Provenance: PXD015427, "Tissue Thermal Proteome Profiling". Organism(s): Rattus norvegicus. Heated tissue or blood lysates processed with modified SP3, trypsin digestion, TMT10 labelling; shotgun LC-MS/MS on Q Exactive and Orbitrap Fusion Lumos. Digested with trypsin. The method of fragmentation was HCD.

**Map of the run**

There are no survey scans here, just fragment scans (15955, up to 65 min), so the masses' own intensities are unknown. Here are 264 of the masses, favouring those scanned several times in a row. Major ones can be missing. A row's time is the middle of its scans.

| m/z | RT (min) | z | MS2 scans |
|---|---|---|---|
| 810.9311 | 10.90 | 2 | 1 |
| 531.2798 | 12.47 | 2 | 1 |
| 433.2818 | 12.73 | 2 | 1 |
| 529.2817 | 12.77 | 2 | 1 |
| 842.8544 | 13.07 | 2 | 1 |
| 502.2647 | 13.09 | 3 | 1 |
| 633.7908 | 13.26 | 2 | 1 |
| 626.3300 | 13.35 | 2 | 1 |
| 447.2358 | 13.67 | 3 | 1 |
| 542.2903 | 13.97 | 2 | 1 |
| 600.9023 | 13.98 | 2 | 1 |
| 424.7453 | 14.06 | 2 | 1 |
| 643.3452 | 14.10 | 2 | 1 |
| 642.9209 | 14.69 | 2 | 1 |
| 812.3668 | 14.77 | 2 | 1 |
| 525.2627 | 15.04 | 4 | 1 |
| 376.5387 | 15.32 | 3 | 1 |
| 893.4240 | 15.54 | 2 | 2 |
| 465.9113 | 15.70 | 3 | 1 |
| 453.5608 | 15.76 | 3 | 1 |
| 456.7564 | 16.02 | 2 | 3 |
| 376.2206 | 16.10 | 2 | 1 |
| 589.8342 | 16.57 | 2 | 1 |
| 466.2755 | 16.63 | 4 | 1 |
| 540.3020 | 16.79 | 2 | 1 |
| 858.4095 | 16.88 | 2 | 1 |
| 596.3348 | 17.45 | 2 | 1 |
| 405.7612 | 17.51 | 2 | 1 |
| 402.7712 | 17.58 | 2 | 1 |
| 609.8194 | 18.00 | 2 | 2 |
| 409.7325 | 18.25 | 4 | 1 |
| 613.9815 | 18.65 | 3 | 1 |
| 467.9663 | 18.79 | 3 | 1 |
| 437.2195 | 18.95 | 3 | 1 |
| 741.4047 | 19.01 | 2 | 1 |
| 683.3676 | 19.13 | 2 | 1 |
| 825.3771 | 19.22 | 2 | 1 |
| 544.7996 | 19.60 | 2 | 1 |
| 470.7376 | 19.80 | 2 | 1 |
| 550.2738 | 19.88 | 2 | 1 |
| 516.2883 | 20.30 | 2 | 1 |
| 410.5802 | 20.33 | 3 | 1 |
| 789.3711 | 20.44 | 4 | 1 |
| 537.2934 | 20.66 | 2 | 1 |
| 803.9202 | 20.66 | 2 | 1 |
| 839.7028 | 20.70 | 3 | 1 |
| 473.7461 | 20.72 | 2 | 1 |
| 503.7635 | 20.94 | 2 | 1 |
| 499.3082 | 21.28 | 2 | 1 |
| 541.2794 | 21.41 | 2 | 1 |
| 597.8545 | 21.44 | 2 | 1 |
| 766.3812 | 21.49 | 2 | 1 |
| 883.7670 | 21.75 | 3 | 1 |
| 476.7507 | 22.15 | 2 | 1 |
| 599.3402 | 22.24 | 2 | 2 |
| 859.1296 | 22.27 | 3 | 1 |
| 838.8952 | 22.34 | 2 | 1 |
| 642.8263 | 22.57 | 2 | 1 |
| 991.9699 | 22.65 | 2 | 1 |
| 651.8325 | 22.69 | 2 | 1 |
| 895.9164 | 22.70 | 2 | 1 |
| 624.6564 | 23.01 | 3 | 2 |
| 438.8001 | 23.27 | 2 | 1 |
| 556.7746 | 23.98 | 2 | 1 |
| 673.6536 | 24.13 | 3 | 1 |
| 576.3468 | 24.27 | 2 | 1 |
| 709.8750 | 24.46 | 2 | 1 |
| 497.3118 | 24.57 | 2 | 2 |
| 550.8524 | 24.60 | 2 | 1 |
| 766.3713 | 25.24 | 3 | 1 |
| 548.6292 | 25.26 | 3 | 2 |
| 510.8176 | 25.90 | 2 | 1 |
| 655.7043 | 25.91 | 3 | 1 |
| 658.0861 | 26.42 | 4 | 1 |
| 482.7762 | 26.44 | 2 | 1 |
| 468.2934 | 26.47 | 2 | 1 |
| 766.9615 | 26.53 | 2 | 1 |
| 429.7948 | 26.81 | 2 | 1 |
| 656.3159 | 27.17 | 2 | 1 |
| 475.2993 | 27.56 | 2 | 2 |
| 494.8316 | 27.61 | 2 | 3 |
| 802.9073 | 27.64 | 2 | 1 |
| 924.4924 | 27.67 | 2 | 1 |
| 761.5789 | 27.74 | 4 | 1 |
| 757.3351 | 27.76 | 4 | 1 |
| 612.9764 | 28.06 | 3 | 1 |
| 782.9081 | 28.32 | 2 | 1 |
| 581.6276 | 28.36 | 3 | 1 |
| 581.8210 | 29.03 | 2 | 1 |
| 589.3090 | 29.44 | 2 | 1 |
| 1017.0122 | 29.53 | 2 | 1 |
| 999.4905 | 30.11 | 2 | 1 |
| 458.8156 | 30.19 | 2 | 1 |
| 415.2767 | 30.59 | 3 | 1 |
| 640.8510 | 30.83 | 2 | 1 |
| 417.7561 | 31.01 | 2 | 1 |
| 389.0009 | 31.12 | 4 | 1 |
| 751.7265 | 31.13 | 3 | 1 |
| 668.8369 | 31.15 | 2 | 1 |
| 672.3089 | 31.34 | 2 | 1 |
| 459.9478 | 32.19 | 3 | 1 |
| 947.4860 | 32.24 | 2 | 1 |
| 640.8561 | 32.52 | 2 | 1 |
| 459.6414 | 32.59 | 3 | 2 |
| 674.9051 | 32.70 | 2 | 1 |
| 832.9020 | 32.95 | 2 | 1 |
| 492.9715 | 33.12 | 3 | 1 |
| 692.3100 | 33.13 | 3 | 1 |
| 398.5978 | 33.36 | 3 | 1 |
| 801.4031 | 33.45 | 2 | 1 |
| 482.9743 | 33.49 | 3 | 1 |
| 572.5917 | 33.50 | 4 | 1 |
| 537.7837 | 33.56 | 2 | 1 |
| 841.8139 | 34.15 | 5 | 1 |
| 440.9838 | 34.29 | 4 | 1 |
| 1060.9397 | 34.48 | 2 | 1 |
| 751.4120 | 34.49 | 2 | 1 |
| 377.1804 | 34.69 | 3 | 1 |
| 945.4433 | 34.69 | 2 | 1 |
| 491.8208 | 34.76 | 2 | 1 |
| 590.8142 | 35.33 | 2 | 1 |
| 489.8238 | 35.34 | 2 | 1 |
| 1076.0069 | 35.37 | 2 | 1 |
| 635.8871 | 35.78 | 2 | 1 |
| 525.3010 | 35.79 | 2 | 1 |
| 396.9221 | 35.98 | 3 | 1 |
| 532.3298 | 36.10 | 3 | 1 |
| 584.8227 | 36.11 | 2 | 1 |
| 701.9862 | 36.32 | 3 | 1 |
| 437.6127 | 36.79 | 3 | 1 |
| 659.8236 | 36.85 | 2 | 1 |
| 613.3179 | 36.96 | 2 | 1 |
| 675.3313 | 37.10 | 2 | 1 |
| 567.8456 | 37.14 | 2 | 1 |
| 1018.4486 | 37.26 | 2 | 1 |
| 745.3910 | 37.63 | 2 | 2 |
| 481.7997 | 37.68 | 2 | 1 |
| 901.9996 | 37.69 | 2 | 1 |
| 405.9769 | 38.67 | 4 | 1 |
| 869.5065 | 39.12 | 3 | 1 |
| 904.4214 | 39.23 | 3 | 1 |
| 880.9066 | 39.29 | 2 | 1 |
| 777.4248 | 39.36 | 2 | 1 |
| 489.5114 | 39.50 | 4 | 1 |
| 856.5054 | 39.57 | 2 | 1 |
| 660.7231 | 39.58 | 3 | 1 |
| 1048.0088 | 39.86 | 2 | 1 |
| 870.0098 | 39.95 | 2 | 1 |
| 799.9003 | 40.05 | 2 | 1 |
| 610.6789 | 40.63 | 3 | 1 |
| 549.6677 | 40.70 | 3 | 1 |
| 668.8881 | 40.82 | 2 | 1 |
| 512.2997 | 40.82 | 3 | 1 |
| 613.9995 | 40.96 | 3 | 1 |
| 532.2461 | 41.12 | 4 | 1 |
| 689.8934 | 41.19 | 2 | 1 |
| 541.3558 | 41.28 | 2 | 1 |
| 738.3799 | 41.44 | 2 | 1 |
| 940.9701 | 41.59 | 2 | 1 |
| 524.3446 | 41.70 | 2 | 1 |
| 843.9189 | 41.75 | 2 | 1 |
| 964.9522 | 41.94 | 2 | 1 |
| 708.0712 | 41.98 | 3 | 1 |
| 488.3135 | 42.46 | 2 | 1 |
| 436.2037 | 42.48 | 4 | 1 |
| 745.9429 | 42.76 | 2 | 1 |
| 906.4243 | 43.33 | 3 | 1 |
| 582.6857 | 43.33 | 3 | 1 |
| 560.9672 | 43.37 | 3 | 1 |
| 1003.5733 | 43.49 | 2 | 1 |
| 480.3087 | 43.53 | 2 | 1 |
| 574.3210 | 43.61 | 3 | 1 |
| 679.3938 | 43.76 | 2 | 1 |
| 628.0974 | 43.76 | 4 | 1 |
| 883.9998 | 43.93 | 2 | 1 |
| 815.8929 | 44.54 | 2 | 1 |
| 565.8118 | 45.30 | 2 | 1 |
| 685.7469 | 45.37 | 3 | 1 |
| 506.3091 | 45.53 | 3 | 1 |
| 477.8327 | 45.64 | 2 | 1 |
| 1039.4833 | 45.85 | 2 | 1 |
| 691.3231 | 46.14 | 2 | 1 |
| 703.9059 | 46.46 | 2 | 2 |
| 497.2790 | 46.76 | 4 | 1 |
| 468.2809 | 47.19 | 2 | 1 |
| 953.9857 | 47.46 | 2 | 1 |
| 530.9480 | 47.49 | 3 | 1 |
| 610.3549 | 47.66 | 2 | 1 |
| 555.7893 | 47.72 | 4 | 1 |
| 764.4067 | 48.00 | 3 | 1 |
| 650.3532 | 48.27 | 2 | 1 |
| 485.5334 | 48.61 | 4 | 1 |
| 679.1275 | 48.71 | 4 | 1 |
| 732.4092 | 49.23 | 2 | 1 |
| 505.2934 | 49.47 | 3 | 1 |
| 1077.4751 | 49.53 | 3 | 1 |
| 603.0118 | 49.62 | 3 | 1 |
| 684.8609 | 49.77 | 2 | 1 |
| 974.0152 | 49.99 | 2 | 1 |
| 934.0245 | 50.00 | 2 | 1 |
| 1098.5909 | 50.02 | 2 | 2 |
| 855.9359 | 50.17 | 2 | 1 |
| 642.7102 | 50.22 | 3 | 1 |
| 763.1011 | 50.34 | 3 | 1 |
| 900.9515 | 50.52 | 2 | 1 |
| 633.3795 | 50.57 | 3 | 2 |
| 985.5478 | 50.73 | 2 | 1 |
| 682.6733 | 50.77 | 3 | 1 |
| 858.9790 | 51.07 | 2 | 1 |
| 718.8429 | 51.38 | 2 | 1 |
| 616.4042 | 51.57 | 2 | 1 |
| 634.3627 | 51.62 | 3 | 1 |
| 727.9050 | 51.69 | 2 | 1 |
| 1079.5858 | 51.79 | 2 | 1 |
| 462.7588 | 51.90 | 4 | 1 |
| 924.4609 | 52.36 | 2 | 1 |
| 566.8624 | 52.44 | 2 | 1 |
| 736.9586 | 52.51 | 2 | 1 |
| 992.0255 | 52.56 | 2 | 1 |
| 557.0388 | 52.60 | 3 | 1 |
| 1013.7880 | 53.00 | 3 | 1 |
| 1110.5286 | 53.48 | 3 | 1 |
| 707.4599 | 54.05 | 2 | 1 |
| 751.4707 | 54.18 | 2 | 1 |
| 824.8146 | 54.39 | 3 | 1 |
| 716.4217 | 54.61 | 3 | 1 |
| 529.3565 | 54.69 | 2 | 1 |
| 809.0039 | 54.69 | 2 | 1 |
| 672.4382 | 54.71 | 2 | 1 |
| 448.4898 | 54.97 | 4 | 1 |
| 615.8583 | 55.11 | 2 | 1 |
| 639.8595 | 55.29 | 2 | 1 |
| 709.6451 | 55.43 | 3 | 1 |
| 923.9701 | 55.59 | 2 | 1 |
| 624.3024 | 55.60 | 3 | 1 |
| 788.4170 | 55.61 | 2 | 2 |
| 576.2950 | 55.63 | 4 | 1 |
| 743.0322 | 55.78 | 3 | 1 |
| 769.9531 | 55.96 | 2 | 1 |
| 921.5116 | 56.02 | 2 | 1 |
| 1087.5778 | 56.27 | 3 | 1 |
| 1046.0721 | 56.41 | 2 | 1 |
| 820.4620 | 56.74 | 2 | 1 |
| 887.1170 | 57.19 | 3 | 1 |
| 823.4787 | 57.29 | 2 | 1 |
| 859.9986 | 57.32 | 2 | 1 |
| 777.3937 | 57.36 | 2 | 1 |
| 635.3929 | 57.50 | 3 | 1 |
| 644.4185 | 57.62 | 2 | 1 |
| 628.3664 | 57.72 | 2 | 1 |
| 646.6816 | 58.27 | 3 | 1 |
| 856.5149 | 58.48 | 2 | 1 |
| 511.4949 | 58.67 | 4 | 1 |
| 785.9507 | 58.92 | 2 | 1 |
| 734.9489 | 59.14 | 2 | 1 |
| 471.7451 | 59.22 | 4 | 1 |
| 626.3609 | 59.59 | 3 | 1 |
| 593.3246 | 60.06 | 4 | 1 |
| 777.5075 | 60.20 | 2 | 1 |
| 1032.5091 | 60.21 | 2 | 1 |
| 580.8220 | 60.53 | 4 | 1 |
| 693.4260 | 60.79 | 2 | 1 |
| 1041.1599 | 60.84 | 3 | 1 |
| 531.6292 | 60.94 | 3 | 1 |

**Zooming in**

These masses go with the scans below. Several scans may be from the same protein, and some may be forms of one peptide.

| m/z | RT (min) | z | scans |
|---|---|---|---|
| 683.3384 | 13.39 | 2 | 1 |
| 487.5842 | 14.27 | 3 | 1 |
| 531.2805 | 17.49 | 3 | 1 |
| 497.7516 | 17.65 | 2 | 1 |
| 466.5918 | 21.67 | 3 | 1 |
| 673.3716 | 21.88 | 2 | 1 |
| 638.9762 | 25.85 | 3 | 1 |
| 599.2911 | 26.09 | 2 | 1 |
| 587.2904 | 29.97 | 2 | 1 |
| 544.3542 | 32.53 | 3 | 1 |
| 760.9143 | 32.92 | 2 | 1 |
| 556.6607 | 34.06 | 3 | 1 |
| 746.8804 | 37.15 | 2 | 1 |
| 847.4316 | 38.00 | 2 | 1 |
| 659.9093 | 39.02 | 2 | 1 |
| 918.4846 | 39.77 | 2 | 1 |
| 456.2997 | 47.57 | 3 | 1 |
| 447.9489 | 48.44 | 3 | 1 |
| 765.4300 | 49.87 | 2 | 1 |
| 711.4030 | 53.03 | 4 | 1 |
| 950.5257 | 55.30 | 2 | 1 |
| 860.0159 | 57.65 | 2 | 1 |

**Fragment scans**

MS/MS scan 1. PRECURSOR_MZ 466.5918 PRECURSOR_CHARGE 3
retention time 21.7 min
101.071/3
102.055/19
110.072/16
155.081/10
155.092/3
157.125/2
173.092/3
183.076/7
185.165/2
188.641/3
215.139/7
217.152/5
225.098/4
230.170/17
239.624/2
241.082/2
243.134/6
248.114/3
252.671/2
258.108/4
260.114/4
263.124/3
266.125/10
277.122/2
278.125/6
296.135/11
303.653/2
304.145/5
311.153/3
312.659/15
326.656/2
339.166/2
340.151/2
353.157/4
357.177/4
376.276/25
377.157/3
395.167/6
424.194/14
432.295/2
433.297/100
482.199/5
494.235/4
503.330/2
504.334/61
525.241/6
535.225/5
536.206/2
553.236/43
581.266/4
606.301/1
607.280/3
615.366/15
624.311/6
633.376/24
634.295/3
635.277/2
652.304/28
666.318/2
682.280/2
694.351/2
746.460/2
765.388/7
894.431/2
Hits:
1. ASHQEVLEAGK[+229.1629] | 0.99
From: Purine nucleoside phosphorylase (Pnp, P85973)
Ions assigned: 376.276 is y1+, 188.641 is y1++, 433.297 is y2+, 217.152 is y2++, 504.334 is y3+, 252.671 is y3++, 633.376 is y4+, 746.460 is y5+, 296.135 is b3+, 424.194 is b4+, 553.236 is b5+, 277.122 is b5++, 652.304 is b6+, 326.656 is b6++, 765.388 is b7+, 894.431 is b8+, 615.366 is y4-H2O+, 278.125 is b3-H2O+, 535.225 is b5-H2O+, 536.206 is b5-NH3+, 634.295 is b6-H2O+, 635.277 is b6-NH3+, 525.241 is a5+, 624.311 is a6+, 215.139 is LE-CO internal, 225.098 is SH internal, 243.134 is LE internal, 258.108 is QE internal, 266.125 is HQ internal, 339.166 is QEV-H2O internal, 353.157 is SHQ internal, 357.177 is QEV internal, 377.157 is HQE-H2O internal, 395.167 is HQE internal, 482.199 is SHQE internal, 494.235 is HQEV internal, 101.071 is imm. Q, 102.055 is imm. E, 110.072 is imm. H, 230.170 is intact tag

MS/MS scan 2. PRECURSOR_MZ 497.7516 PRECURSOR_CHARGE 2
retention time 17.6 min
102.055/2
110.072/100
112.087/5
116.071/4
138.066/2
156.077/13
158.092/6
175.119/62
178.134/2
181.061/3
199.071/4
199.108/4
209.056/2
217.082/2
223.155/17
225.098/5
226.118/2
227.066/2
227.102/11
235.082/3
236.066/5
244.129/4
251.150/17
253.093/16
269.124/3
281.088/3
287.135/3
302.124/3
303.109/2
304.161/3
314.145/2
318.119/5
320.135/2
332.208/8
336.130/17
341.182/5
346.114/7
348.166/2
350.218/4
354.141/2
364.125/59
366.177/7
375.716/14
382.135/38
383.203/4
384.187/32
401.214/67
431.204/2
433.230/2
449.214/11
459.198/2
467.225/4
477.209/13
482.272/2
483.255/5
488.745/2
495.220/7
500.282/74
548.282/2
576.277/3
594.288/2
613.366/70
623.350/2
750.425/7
Hits:
1. EDHLVPER | 0.99
From: Inter-alpha-trypsin inhibitor heavy chain H3 (Itih3, Q63416)
Ions assigned: 175.119 is y1+, 304.161 is y2+, 401.214 is y3+, 500.282 is y4+, 613.366 is y5+, 750.425 is y6+, 375.716 is y6++, 433.230 is y7++, 382.135 is b3+, 495.220 is b4+, 594.288 is b5+, 158.092 is y1-NH3+, 287.135 is y2-NH3+, 383.203 is y3-H2O+, 384.187 is y3-NH3+, 482.272 is y4-H2O+, 483.255 is y4-NH3+, 227.066 is b2-H2O+, 364.125 is b3-H2O+, 477.209 is b4-H2O+, 576.277 is b5-H2O+, 102.055 is a1+, 217.082 is a2+, 354.141 is a3+, 467.225 is a4+, 488.745 is p-H2O++, 199.108 is PE-CO internal, 223.155 is HL-CO internal, 225.098 is DH-CO internal, 227.102 is PE internal, 251.150 is HL internal, 253.093 is DH internal, 350.218 is HLV internal, 366.177 is DHL internal, 110.072 is imm. H, 112.087 is imm. R-NH3

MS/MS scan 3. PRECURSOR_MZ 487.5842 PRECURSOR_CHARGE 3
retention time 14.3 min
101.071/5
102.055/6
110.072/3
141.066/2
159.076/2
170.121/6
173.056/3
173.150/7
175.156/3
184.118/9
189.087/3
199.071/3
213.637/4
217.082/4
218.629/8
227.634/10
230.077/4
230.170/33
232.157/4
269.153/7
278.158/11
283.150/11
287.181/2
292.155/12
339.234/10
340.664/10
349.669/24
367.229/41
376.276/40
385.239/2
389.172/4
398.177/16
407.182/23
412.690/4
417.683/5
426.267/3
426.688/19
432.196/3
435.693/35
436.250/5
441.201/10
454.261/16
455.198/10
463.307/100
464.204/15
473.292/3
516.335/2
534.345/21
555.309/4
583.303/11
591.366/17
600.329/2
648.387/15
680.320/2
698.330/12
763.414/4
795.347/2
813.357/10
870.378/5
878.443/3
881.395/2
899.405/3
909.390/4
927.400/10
Hits:
1. [+229.1629]-HSEDDGGASK[+229.1629] | 0.99
From: mRNA cap guanine-N(7) methyltransferase (Rnmt, Q5U2U7)
Ions assigned: 376.276 is y1+, 463.307 is y2+, 232.157 is y2++, 534.345 is y3+, 591.366 is y4+, 648.387 is y5+, 763.414 is y6+, 878.443 is y7+, 367.229 is b1+, 184.118 is b1++, 454.261 is b2+, 227.634 is b2++, 583.303 is b3+, 292.155 is b3++, 698.330 is b4+, 349.669 is b4++, 813.357 is b5+, 407.182 is b5++, 870.378 is b6+, 435.693 is b6++, 927.400 is b7+, 464.204 is b7++, 516.335 is y3-H2O+, 287.181 is y4-H2O++, 436.250 is b2-H2O+, 218.629 is b2-H2O++, 283.150 is b3-H2O++, 680.320 is b4-H2O+, 340.664 is b4-H2O++, 795.347 is b5-H2O+, 398.177 is b5-H2O++, 426.688 is b6-H2O++, 909.390 is b7-H2O+, 455.198 is b7-H2O++, 339.234 is a1+, 426.267 is a2+, 555.309 is a3+, 899.405 is a7+, 141.066 is AS-H2O internal, 159.076 is AS internal, 173.056 is DG internal, 189.087 is SE-CO internal, 199.071 is SE-H2O internal, 217.082 is SE internal, 230.077 is DGG internal, 102.055 is imm. E, 110.072 is imm. H, 230.170 is intact tag

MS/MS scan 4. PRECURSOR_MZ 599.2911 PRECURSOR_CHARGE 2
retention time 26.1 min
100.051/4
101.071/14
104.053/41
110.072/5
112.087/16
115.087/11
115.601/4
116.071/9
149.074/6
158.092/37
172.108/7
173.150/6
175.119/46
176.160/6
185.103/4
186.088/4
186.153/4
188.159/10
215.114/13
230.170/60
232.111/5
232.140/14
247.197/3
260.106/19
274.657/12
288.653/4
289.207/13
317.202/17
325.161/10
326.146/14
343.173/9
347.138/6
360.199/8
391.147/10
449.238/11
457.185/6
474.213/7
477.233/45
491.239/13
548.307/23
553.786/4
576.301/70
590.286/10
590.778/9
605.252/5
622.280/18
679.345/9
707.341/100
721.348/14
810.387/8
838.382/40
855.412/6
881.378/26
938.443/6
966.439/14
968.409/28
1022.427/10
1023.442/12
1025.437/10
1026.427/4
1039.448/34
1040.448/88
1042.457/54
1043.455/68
Hits:
1. [+229.1629]-SC[+57.0215]VMMQGR | 0.99
From: Purine nucleoside phosphorylase (Pnp, P85973)
Ions assigned: 175.119 is y1+, 232.140 is y2+, 360.199 is y3+, 491.239 is y4+, 622.280 is y5+, 721.348 is y6+, 881.378 is y7+, 317.202 is b1+, 477.233 is b2+, 576.301 is b3+, 707.341 is b4+, 838.382 is b5+, 966.439 is b6+, 158.092 is y1-NH3+, 215.114 is y2-NH3+, 343.173 is y3-NH3+, 474.213 is y4-NH3+, 605.252 is y5-NH3+, 289.207 is a1+, 449.238 is a2+, 548.307 is a3+, 679.345 is a4+, 810.387 is a5+, 938.443 is a6+, 590.286 is p-H2O++, 590.778 is p-NH3++, 186.088 is QG internal, 232.111 is C[+57.0215]V-CO internal, 260.106 is C[+57.0215]V internal, 391.147 is C[+57.0215]VM internal, 101.071 is imm. Q, 104.053 is imm. M, 112.087 is imm. R-NH3, 230.170 is intact tag

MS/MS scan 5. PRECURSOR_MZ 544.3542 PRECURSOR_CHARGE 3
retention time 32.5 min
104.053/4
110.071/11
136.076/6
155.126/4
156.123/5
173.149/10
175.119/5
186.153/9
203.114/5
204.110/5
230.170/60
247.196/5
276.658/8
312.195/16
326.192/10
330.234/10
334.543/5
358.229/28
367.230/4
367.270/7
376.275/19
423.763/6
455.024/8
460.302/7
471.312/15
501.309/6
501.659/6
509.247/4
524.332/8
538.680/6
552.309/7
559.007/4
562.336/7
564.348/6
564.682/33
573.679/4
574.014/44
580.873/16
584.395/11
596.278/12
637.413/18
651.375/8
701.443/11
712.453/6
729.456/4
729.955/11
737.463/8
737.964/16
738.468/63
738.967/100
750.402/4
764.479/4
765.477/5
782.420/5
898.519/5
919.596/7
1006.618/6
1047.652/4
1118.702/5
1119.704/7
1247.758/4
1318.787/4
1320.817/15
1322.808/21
Hits:
1. [+229.1629]-QILQGEK[+229.1629]K[+229.1629] | 0.99
From: Signal transducer and activator of transcription (Stat6, A0ABK0M257)
Ions assigned: 376.275 is y1+, 367.270 is y2++, 919.596 is y4+, 460.302 is y4++, 1047.652 is y5+, 524.332 is y5++, 580.873 is y6++, 637.413 is y7++, 358.229 is b1+, 471.312 is b2+, 584.395 is b3+, 712.453 is b4+, 898.519 is b6+, 330.234 is a1+, 538.680 is p-NH3+++, 230.170 is intact tag

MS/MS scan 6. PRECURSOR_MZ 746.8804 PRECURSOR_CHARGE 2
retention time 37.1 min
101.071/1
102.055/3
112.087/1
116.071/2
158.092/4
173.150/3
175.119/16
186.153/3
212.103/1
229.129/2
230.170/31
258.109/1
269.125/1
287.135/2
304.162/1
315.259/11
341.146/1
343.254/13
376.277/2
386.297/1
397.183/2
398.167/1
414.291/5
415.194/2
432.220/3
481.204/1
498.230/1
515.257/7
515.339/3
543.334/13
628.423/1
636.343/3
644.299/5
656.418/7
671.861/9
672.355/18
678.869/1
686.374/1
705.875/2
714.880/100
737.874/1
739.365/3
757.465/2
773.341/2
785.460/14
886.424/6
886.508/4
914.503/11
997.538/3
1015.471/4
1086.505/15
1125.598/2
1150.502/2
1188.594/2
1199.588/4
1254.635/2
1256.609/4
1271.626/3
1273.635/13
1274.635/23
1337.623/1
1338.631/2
Hits:
1. [+229.1629]-IAELEEM[+15.9949]QER | 0.99
From: DEF6 guanine nucleotide exchange factor (Def6, D3ZCK4)
Ions assigned: 175.119 is y1+, 304.162 is y2+, 432.220 is y3+, 1150.502 is y9+, 343.254 is b1+, 414.291 is b2+, 543.334 is b3+, 656.418 is b4+, 785.460 is b5+, 914.503 is b6+, 158.092 is y1-NH3+, 287.135 is y2-NH3+, 415.194 is y3-NH3+, 515.257 is y4-CH4SO+, 644.299 is y5-CH4SO+, 773.341 is y6-CH4SO+, 886.424 is y7-CH4SO+, 1015.471 is y8-CH4SO+, 1086.505 is y9-CH4SO+, 997.538 is b7-CH4SO+, 1125.598 is b8-CH4SO+, 1254.635 is b9-CH4SO+, 315.259 is a1+, 386.297 is a2+, 515.339 is a3+, 628.423 is a4+, 757.465 is a5+, 886.508 is a6+, 714.880 is p-CH4SO++, 737.874 is p-H2O++, 101.071 is imm. Q, 102.055 is imm. E, 112.087 is imm. R-NH3, 230.170 is intact tag

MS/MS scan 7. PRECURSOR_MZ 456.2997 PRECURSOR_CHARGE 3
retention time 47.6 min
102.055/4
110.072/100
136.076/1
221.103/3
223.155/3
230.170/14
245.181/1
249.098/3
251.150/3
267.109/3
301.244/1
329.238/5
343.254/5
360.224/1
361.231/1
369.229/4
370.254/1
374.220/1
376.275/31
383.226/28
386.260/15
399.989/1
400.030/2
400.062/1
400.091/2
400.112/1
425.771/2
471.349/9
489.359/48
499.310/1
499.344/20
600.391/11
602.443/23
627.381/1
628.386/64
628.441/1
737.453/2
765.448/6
Hits:
1. [+229.1629]-VGIEHLLK[+229.1629] | 0.99
From: Collagen alpha-3(VI) chain (Col6a3, A0A8I6AHL9)
Ions assigned: 376.275 is y1+, 489.359 is y2+, 245.181 is y2++, 602.443 is y3+, 370.254 is y4++, 329.238 is b1+, 386.260 is b2+, 499.344 is b3+, 628.386 is b4+, 765.448 is b5+, 383.226 is b5++, 425.771 is y5-H2O++, 374.220 is b5-H2O++, 301.244 is a1+, 471.349 is a3+, 600.391 is a4+, 737.453 is a5+, 223.155 is HL-CO internal, 249.098 is EH-H2O internal, 251.150 is HL internal, 267.109 is EH internal, 102.055 is imm. E, 110.072 is imm. H, 230.170 is intact tag

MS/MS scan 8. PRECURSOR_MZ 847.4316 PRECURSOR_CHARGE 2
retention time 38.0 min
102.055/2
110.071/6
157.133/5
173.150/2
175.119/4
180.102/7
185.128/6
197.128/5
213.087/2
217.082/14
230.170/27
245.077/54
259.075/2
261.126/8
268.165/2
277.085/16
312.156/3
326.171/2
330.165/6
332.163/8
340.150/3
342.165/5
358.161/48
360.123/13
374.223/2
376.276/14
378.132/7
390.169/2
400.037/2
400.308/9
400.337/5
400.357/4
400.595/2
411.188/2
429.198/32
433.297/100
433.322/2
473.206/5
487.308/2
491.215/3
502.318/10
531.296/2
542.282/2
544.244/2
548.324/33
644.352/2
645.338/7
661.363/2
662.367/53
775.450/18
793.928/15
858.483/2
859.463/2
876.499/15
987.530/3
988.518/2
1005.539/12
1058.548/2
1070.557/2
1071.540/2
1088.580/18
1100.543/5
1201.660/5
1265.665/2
Hits: not identified

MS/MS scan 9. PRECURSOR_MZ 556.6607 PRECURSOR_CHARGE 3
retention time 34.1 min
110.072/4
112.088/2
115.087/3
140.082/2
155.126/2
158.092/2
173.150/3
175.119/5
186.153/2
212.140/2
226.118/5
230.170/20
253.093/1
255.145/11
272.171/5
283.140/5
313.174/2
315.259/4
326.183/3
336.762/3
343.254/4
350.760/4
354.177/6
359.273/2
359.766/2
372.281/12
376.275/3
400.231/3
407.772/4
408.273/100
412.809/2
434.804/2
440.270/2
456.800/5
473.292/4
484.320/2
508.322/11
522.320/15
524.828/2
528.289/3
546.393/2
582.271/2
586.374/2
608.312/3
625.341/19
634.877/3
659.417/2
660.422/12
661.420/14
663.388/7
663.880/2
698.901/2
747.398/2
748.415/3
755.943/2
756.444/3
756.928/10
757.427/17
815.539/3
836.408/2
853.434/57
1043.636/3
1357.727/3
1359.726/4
Hits:
1. [+229.1629]-IK[+229.1629]DPMPQGAPR | 0.99
From: Phosphatidylinositol 3,4,5-trisphosphate-dependent Rac exchanger 1 protein (Prex1, A0A8I6GLR6)
Ions assigned: 175.119 is y1+, 272.171 is y2+, 400.231 is y4+, 528.289 is y5+, 625.341 is y6+, 313.174 is y6++, 853.434 is y8+, 343.254 is b1+, 350.760 is b2++, 815.539 is b3+, 408.273 is b3++, 456.800 is b4++, 1043.636 is b5+, 522.320 is b5++, 634.877 is b7++, 663.388 is b8++, 698.901 is b9++, 158.092 is y1-NH3+, 255.145 is y2-NH3+, 326.183 is y3-NH3+, 608.312 is y6-NH3+, 836.408 is y8-NH3+, 315.259 is a1+, 226.118 is PQ internal, 283.140 is PQG internal, 354.177 is PQGA internal, 473.292 is K[+229.1629]D internal, 582.271 is PMPQGA internal, 112.088 is imm. R-NH3, 230.170 is intact tag

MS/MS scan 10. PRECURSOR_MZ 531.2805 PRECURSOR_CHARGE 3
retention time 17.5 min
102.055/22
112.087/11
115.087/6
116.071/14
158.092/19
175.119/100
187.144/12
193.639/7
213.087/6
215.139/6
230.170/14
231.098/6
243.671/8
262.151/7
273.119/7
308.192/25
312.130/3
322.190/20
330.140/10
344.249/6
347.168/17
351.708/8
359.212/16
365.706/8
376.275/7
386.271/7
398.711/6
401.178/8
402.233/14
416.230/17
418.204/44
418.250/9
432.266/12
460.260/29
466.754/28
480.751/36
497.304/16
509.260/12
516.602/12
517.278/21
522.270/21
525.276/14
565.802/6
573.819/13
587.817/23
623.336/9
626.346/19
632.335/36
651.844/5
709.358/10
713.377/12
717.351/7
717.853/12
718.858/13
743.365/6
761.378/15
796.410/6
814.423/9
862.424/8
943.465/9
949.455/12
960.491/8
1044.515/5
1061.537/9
Hits:
1. [+229.1629]-RQESTETLAGDR | 0.99
From: TRAF3-interacting protein 1 (Traf3ip1, Q5XIN3)
Ions assigned: 175.119 is y1+, 347.168 is y3+, 418.204 is y4+, 632.335 is y6+, 761.378 is y7+, 862.424 is y8+, 949.455 is y9+, 386.271 is b1+, 193.639 is b1++, 322.190 is b3++, 365.706 is b4++, 416.230 is b5++, 960.491 is b6+, 480.751 is b6++, 1061.537 is b7+, 587.817 is b8++, 623.336 is b9++, 651.844 is b10++, 709.358 is b11++, 158.092 is y1-NH3+, 273.119 is y2-NH3+, 330.140 is y3-NH3+, 401.178 is y4-NH3+, 743.365 is y7-H2O+, 497.304 is b2-NH3+, 626.346 is b3-NH3+, 713.377 is b4-NH3+, 814.423 is b5-NH3+, 943.465 is b6-NH3+, 1044.515 is b7-NH3+, 522.270 is b7-H2O++, 525.276 is p-H2O+++, 796.410 is p++, 187.144 is TL-CO internal, 213.087 is TE-H2O internal, 215.139 is TL internal, 231.098 is TE internal, 102.055 is imm. E, 112.087 is imm. R-NH3, 230.170 is intact tag

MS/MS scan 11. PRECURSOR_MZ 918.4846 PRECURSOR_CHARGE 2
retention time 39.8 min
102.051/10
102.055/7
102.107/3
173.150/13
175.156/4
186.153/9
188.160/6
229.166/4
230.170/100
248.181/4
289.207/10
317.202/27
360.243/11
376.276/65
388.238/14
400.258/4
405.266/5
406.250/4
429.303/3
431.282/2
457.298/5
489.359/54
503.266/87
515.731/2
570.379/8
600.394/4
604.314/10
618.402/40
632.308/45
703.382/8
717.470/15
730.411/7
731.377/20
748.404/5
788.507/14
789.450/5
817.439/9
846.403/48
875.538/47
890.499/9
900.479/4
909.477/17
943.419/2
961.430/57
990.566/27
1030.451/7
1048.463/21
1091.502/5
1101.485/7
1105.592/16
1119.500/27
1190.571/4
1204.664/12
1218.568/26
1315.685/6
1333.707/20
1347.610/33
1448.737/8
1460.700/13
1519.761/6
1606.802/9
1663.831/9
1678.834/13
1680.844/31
Hits:
1. [+229.1629]-SADEVDDSAVELK[+229.1629] | 0.99
From: Collagen alpha-3(VI) chain (Col6a3, A0A8I6AHL9)
Ions assigned: 376.276 is y1+, 489.359 is y2+, 618.402 is y3+, 717.470 is y4+, 788.507 is y5+, 875.538 is y6+, 990.566 is y7+, 1105.592 is y8+, 1204.664 is y9+, 1333.707 is y10+, 1448.737 is y11+, 1519.761 is y12+, 317.202 is b1+, 388.238 is b2+, 503.266 is b3+, 632.308 is b4+, 731.377 is b5+, 846.403 is b6+, 961.430 is b7+, 1048.463 is b8+, 1119.500 is b9+, 1218.568 is b10+, 1347.610 is b11+, 1460.700 is b12+, 600.394 is y3-H2O+, 1315.685 is y10-H2O+, 943.419 is b7-H2O+, 1030.451 is b8-H2O+, 1101.485 is b9-H2O+, 289.207 is a1+, 360.243 is a2+, 604.314 is a4+, 703.382 is a5+, 1091.502 is a9+, 1190.571 is a10+, 909.477 is p-H2O++, 102.055 is imm. E, 230.170 is intact tag

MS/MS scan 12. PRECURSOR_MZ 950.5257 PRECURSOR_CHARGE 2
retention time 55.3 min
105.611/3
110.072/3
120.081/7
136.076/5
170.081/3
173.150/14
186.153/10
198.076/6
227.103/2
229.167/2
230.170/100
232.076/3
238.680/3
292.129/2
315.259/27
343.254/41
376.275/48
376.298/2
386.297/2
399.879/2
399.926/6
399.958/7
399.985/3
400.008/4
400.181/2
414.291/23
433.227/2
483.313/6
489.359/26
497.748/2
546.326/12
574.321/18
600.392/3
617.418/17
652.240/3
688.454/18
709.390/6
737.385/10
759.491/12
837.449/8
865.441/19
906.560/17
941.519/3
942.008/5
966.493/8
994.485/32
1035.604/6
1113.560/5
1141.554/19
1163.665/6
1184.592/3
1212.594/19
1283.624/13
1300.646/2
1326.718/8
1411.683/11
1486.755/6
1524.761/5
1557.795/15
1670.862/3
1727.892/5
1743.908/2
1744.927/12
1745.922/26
Hits:
1. [+229.1629]-IAC[+57.0215]YQEFAAQLK[+229.1629] | 0.99
From: Phosphatidylinositol 3,4,5-trisphosphate-dependent Rac exchanger 1 protein (Prex1, A0A8I6GLR6)
Ions assigned: 376.275 is y1+, 489.359 is y2+, 617.418 is y3+, 688.454 is y4+, 759.491 is y5+, 906.560 is y6+, 1035.604 is y7+, 1163.665 is y8+, 1326.718 is y9+, 1486.755 is y10+, 1557.795 is y11+, 343.254 is b1+, 414.291 is b2+, 574.321 is b3+, 737.385 is b4+, 865.441 is b5+, 994.485 is b6+, 1141.554 is b7+, 1212.594 is b8+, 1283.624 is b9+, 1411.683 is b10+, 1524.761 is b11+, 600.392 is y3-NH3+, 315.259 is a1+, 386.297 is a2+, 546.326 is a3+, 709.390 is a4+, 837.449 is a5+, 966.493 is a6+, 1113.560 is a7+, 1184.592 is a8+, 941.519 is p-H2O++, 942.008 is p-NH3++, 232.076 is AC[+57.0215] internal, 292.129 is YQ internal, 120.081 is imm. F, 136.076 is imm. Y, 230.170 is intact tag

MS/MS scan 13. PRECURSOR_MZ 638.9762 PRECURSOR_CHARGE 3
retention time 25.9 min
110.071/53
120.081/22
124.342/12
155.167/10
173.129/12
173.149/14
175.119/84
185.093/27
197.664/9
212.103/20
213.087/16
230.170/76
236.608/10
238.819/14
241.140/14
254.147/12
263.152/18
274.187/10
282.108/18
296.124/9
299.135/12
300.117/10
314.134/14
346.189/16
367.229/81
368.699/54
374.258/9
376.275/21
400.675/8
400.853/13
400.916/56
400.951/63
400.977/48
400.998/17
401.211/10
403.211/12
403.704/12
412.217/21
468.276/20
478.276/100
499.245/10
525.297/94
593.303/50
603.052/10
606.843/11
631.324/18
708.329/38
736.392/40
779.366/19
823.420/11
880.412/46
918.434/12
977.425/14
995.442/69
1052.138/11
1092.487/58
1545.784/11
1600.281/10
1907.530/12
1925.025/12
Hits:
1. [+229.1629]-HTGPNSPDTAN[+0.9840]DGFVR | 0.99
From: Heterogeneous nuclear ribonucleoprotein H (Hnrnph1, Q8VHV7) (or a close relative)
Ions assigned: 175.119 is y1+, 274.187 is y2+, 478.276 is y4+, 593.303 is y5+, 708.329 is y6+, 779.366 is y7+, 880.412 is y8+, 995.442 is y9+, 1092.487 is y10+, 367.229 is b1+, 468.276 is b2+, 525.297 is b3+, 263.152 is b3++, 736.392 is b5+, 368.699 is b5++, 823.420 is b6+, 412.217 is b6++, 977.425 is y9-H2O+, 254.147 is b3-H2O++, 403.211 is b6-H2O++, 403.704 is b6-NH3++, 185.093 is SP internal, 212.103 is PN internal, 213.087 is PD internal, 282.108 is SPD-H2O internal, 296.124 is PDT-H2O internal, 299.135 is PNS internal, 300.117 is SPD internal, 314.134 is PDT internal, 110.071 is imm. H, 120.081 is imm. F, 230.170 is intact tag

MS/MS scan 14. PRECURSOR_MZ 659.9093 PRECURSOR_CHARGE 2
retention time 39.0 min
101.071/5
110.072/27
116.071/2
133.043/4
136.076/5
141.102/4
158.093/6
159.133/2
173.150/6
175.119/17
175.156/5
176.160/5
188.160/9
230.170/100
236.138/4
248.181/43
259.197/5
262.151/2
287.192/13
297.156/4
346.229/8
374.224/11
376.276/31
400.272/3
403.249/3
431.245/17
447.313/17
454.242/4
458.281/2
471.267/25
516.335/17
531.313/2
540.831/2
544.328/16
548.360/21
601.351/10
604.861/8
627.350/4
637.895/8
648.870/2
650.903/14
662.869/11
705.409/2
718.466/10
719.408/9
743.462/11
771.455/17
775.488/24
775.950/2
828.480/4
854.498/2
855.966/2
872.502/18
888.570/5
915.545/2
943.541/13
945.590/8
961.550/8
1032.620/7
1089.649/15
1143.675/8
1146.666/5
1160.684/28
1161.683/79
Hits:
1. [+229.1629]-GSGLGGLTAK[+229.1629] | 0.99
From: Purine nucleoside phosphorylase (Pnp, P85973)
Ions assigned: 376.276 is y1+, 447.313 is y2+, 548.360 is y3+, 718.466 is y5+, 775.488 is y6+, 888.570 is y7+, 945.590 is y8+, 1032.620 is y9+, 287.192 is b1+, 374.224 is b2+, 431.245 is b3+, 544.328 is b4+, 601.351 is b5+, 771.455 is b7+, 872.502 is b8+, 943.541 is b9+, 854.498 is b8-H2O+, 259.197 is a1+, 346.229 is a2+, 403.249 is a3+, 516.335 is a4+, 743.462 is a7+, 915.545 is a9+, 650.903 is p-H2O++, 230.170 is intact tag

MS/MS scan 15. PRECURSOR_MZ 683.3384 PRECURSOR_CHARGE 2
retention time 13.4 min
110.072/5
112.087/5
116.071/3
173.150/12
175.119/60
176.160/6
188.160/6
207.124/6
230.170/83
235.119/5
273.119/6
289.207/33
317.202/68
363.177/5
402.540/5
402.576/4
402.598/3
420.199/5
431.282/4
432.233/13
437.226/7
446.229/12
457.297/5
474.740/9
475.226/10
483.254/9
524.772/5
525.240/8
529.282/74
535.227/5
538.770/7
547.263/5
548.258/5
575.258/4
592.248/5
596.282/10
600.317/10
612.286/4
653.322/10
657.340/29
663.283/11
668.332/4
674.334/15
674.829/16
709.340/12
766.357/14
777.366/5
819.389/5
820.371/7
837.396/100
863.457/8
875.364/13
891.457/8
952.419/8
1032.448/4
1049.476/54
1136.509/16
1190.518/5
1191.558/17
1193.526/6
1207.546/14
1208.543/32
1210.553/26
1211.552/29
Hits:
1. [+229.1629]-SPDAGPHGQDR | 0.99
From: Reticulocalbin-3 (Rcn3, I6L9G5)
Ions assigned: 175.119 is y1+, 475.226 is y4+, 612.286 is y5+, 709.340 is y6+, 766.357 is y7+, 837.396 is y8+, 952.419 is y9+, 1049.476 is y10+, 525.240 is y10++, 317.202 is b1+, 529.282 is b3+, 600.317 is b4+, 657.340 is b5+, 891.457 is b7+, 446.229 is b7++, 474.740 is b8++, 538.770 is b9++, 1191.558 is b10+, 596.282 is b10++, 273.119 is y2-NH3+, 819.389 is y8-H2O+, 820.371 is y8-NH3+, 1032.448 is y10-NH3+, 437.226 is b7-H2O++, 289.207 is a1+, 863.457 is a7+, 674.334 is p-H2O++, 674.829 is p-NH3++, 207.124 is PH-CO internal, 235.119 is PH internal, 363.177 is AGPH internal, 420.199 is PHGQ internal, 535.227 is PHGQD internal, 575.258 is PDAGPH internal, 110.072 is imm. H, 112.087 is imm. R-NH3, 230.170 is intact tag

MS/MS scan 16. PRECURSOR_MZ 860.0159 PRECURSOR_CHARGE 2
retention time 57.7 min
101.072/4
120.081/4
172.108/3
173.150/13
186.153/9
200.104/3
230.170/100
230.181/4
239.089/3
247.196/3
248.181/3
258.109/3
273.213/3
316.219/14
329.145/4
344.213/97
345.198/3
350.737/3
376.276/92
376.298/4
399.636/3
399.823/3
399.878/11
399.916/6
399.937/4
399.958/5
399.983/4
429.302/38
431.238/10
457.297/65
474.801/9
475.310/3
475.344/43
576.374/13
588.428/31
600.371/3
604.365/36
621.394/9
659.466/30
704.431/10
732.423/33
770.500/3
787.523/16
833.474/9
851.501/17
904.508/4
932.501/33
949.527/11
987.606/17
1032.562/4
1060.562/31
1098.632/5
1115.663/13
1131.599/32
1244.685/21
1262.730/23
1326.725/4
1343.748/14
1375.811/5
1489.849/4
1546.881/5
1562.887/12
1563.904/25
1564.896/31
Hits:
1. [+229.1629]-NIFQEAQALVK[+229.1629] | 0.99
From: BAG family molecular chaperone regulator 5 (Bag5, Q5QJC9)
Ions assigned: 376.276 is y1+, 475.344 is y2+, 588.428 is y3+, 659.466 is y4+, 787.523 is y5+, 987.606 is y7+, 1115.663 is y8+, 1262.730 is y9+, 1375.811 is y10+, 344.213 is b1+, 457.297 is b2+, 604.365 is b3+, 732.423 is b4+, 932.501 is b6+, 1060.562 is b7+, 1131.599 is b8+, 1244.685 is b9+, 1343.748 is b10+, 770.500 is y5-NH3+, 1098.632 is y8-NH3+, 1326.725 is b10-NH3+, 316.219 is a1+, 429.302 is a2+, 576.374 is a3+, 704.431 is a4+, 904.508 is a6+, 1032.562 is a7+, 851.501 is p-NH3++, 172.108 is AQ-CO internal, 200.104 is AQ internal, 258.109 is QE internal, 329.145 is QEA internal, 101.072 is imm. Q, 120.081 is imm. F, 230.170 is intact tag

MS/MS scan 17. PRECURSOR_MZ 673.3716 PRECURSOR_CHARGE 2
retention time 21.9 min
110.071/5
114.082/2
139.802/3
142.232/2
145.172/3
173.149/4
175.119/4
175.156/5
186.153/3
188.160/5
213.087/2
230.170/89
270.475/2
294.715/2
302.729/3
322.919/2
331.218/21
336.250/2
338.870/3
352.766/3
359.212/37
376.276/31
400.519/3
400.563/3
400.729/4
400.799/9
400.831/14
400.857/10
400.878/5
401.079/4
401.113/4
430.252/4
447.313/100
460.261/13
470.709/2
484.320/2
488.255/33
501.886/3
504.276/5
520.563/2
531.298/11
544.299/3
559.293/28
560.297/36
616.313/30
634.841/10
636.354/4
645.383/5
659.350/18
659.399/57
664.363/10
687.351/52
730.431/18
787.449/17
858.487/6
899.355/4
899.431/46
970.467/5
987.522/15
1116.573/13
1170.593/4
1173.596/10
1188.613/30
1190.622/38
Hits:
1. [+229.1629]-EEAGAPDAK[+229.1629] | 0.99
From: Arf-GAP with GTPase, ANK repeat and PH domain-containing protein 2 (Agap2, Q8CGU4)
Ions assigned: 376.276 is y1+, 447.313 is y2+, 730.431 is y5+, 787.449 is y6+, 858.487 is y7+, 987.522 is y8+, 359.212 is b1+, 488.255 is b2+, 559.293 is b3+, 616.313 is b4+, 687.351 is b5+, 899.431 is b7+, 970.467 is b8+, 331.218 is a1+, 460.261 is a2+, 531.298 is a3+, 664.363 is p-H2O++, 213.087 is PD internal, 230.170 is intact tag

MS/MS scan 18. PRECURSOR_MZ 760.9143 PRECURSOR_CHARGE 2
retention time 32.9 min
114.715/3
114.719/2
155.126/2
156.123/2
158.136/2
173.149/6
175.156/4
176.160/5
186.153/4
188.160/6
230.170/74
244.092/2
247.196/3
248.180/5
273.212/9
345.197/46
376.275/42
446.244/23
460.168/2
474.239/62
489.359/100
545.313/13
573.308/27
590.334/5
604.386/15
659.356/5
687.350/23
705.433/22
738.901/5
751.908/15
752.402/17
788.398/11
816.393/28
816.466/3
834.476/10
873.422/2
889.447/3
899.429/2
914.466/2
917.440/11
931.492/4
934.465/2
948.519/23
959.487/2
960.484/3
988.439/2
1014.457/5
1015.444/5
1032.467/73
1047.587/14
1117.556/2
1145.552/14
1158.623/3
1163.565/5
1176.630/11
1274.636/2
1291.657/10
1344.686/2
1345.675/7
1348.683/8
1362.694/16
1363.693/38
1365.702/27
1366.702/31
Hits:
1. [+229.1629]-DEVNETDLK[+229.1629] | 0.99
From: Amino acid transporter heavy chain SLC3A2 (Slc3a2, Q794F9)
Ions assigned: 376.275 is y1+, 489.359 is y2+, 604.386 is y3+, 705.433 is y4+, 834.476 is y5+, 948.519 is y6+, 1047.587 is y7+, 1176.630 is y8+, 345.197 is b1+, 474.239 is b2+, 573.308 is b3+, 687.350 is b4+, 816.393 is b5+, 917.440 is b6+, 1032.467 is b7+, 1145.552 is b8+, 816.466 is y5-H2O+, 931.492 is y6-NH3+, 1158.623 is y8-H2O+, 899.429 is b6-H2O+, 1014.457 is b7-H2O+, 1015.444 is b7-NH3+, 446.244 is a2+, 545.313 is a3+, 659.356 is a4+, 788.398 is a5+, 889.447 is a6+, 1117.556 is a8+, 751.908 is p-H2O++, 752.402 is p-NH3++, 244.092 is NE internal, 460.168 is NETD internal, 230.170 is intact tag

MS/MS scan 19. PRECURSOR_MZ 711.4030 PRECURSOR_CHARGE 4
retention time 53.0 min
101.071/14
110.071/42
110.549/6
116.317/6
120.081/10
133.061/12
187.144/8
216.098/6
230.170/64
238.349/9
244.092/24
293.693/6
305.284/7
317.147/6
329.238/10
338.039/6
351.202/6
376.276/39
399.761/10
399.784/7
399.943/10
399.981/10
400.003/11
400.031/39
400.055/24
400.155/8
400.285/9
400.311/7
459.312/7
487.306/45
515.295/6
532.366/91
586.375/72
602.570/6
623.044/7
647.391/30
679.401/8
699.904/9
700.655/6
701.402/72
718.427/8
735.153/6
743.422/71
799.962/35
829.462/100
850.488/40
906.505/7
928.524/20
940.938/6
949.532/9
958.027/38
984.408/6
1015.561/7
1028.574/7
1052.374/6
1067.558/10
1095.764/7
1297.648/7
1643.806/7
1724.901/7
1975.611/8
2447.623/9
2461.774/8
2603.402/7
Hits:
1. [+229.1629]-VSAVDQVSQTISLTRPFHN[+0.9840]GVK[+229.1629] | 0.99
From: Enhancer of mRNA-decapping protein 3 (Edc3, F1M7Z1)
Ions assigned: 376.276 is y1+, 532.366 is y3+, 647.391 is y4+, 1028.574 is y7+, 699.904 is y10++, 743.422 is y11++, 799.962 is y12++, 850.488 is y13++, 958.027 is y15++, 329.238 is b1+, 487.306 is b3+, 586.375 is b4+, 701.402 is b5+, 829.462 is b6+, 928.524 is b7+, 1015.561 is b8+, 459.312 is a3+, 216.098 is SQ internal, 244.092 is DQ internal, 317.147 is SQT internal, 101.071 is imm. Q, 110.071 is imm. H, 120.081 is imm. F, 230.170 is intact tag

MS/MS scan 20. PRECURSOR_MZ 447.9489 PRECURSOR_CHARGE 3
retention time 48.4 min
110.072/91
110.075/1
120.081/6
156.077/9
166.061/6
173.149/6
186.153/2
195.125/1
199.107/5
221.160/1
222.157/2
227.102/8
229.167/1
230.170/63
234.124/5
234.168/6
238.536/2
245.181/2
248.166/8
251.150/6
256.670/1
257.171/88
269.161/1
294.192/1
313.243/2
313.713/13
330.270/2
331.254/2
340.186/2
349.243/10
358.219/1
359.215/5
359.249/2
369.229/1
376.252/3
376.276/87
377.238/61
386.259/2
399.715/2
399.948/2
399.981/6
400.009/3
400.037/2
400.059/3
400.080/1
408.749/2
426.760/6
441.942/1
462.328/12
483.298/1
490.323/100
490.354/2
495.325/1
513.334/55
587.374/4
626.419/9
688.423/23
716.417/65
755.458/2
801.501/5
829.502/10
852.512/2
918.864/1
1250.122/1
Hits:
1. [+229.1629]-FLPELHK[+229.1629] | 0.99
From: Arachidonate--CoA ligase (Slc27a4, A6JTS4)
Ions assigned: 376.276 is y1+, 513.334 is y2+, 257.171 is y2++, 626.419 is y3+, 313.713 is y3++, 755.458 is y4+, 852.512 is y5+, 426.760 is y5++, 483.298 is y6++, 377.238 is b1+, 490.323 is b2+, 587.374 is b3+, 716.417 is b4+, 829.502 is b5+, 359.249 is y1-NH3+, 495.325 is y2-H2O+, 369.229 is y4-H2O++, 349.243 is a1+, 462.328 is a2+, 688.423 is a4+, 801.501 is a5+, 441.942 is p-H2O+++, 199.107 is PE-CO internal, 227.102 is PE internal, 251.150 is LH internal, 340.186 is LPE internal, 110.072 is imm. H, 120.081 is imm. F, 230.170 is intact tag

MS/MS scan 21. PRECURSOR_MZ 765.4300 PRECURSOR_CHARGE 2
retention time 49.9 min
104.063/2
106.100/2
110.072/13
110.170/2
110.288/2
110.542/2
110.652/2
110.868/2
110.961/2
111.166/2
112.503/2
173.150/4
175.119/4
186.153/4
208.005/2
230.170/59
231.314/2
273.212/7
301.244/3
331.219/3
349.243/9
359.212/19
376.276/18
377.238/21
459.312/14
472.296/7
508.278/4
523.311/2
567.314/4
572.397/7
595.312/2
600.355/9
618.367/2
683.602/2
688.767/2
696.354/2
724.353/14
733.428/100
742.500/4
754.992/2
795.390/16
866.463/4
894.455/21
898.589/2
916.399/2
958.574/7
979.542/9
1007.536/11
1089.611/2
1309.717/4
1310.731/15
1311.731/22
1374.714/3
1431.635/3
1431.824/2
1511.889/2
Hits:
1. [+229.1629]-FMSEAVIM[+15.9949]K[+229.1629] | 0.99
From: Protein-tyrosine kinase 2-beta (Ptk2b, P70600)
Ions assigned: 376.276 is y1+, 523.311 is y2+, 377.238 is b1+, 508.278 is b2+, 595.312 is b3+, 724.353 is b4+, 795.390 is b5+, 894.455 is b6+, 1007.536 is b7+, 459.312 is y2-CH4SO+, 572.397 is y3-CH4SO+, 742.500 is y5-CH4SO+, 958.574 is y7-CH4SO+, 1089.611 is y8-CH4SO+, 349.243 is a1+, 567.314 is a3+, 696.354 is a4+, 866.463 is a6+, 979.542 is a7+, 733.428 is p-CH4SO++, 230.170 is intact tag

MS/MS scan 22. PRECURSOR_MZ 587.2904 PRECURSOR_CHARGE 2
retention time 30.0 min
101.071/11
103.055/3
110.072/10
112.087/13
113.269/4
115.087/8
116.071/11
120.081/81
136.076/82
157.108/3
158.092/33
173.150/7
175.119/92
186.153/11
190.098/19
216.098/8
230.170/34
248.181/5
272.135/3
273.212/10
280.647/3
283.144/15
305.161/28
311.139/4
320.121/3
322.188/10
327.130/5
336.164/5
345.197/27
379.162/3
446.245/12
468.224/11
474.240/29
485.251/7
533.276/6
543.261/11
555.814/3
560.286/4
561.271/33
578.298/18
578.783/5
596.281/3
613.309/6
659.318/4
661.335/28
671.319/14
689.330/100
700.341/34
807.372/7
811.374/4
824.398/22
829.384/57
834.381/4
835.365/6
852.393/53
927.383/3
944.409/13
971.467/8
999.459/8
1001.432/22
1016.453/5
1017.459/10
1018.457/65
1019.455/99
Hits:
1. [+229.1629]-DESQYFR | 0.99
From: Phosphatidylinositol 3,4,5-trisphosphate-dependent Rac exchanger 1 protein (Prex1, A0A8I6GLR6)
Ions assigned: 175.119 is y1+, 322.188 is y2+, 485.251 is y3+, 613.309 is y4+, 700.341 is y5+, 829.384 is y6+, 345.197 is b1+, 474.240 is b2+, 561.271 is b3+, 689.330 is b4+, 852.393 is b5+, 999.459 is b6+, 157.108 is y1-H2O+, 158.092 is y1-NH3+, 305.161 is y2-NH3+, 468.224 is y3-NH3+, 596.281 is y4-NH3+, 811.374 is y6-H2O+, 543.261 is b3-H2O+, 671.319 is b4-H2O+, 834.381 is b5-H2O+, 835.365 is b5-NH3+, 446.245 is a2+, 533.276 is a3+, 661.335 is a4+, 824.398 is a5+, 971.467 is a6+, 578.783 is p-NH3++, 216.098 is SQ internal, 283.144 is YF-CO internal, 311.139 is YF internal, 379.162 is SQY internal, 101.071 is imm. Q, 112.087 is imm. R-NH3, 120.081 is imm. F, 136.076 is imm. Y, 230.170 is intact tag

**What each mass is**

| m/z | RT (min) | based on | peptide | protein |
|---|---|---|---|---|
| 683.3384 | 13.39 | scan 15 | [+229.1629]-SPDAGPHGQDR | Rcn3 |
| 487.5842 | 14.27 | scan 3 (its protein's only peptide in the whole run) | [+229.1629]-HSEDDGGASK[+229.1629] | Rnmt (rests on one peptide) |
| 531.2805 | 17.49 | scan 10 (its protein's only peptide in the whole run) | [+229.1629]-RQESTETLAGDR | Traf3ip1 (rests on one peptide) |
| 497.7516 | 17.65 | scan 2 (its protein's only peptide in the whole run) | EDHLVPER | Itih3 (rests on one peptide) |
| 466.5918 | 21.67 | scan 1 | ASHQEVLEAGK[+229.1629] | Pnp |
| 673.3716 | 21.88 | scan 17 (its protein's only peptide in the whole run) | [+229.1629]-EEAGAPDAK[+229.1629] | Agap2 (rests on one peptide) |
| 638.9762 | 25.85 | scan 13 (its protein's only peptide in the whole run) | [+229.1629]-HTGPNSPDTAN[+0.9840]DGFVR | Hnrnph1 (or a close relative) (rests on one peptide) |
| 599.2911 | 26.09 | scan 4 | [+229.1629]-SC[+57.0215]VMMQGR | Pnp |
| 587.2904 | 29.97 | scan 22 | [+229.1629]-DESQYFR | Prex1 |
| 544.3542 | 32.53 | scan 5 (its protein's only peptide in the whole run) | [+229.1629]-QILQGEK[+229.1629]K[+229.1629] | Stat6 (rests on one peptide) |
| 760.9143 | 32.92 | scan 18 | [+229.1629]-DEVNETDLK[+229.1629] | Slc3a2 |
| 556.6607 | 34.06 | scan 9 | [+229.1629]-IK[+229.1629]DPMPQGAPR | Prex1 |
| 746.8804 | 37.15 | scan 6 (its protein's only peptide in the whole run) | [+229.1629]-IAELEEM[+15.9949]QER | Def6 (rests on one peptide) |
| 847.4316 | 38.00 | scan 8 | unknown | - |
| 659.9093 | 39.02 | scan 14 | [+229.1629]-GSGLGGLTAK[+229.1629] | Pnp |
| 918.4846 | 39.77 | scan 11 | [+229.1629]-SADEVDDSAVELK[+229.1629] | Col6a3 |
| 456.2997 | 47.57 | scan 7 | [+229.1629]-VGIEHLLK[+229.1629] | Col6a3 |
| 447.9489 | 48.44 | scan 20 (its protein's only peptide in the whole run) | [+229.1629]-FLPELHK[+229.1629] | Slc27a4 (rests on one peptide) |
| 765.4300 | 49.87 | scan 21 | [+229.1629]-FMSEAVIM[+15.9949]K[+229.1629] | Ptk2b |
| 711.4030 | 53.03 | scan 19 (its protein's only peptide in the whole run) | [+229.1629]-VSAVDQVSQTISLTRPFHN[+0.9840]GVK[+229.1629] | Edc3 (rests on one peptide) |
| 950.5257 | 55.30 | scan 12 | [+229.1629]-IAC[+57.0215]YQEFAAQLK[+229.1629] | Prex1 |
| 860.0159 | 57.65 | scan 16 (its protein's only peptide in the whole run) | [+229.1629]-NIFQEAQALVK[+229.1629] | Bag5 (rests on one peptide) |

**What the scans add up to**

- Scans 1, 4 and 14: 3 peptides of Purine nucleoside phosphorylase (Pnp, P85973). These scans cover residues 32-41, 77-84 and 255-265 of its 289 residues.
- Scans 7 and 11: 2 peptides of Collagen alpha-3(VI) chain (Col6a3, A0A8I6AHL9). These scans cover residues 1346-1358 and 1718-1725 of its 3316 residues.
- Scans 9, 12 and 22: 3 peptides of Phosphatidylinositol 3,4,5-trisphosphate-dependent Rac exchanger 1 protein (Prex1, A0A8I6GLR6). These scans cover residues 583-589, 921-932 and 1623-1633 of its 1646 residues.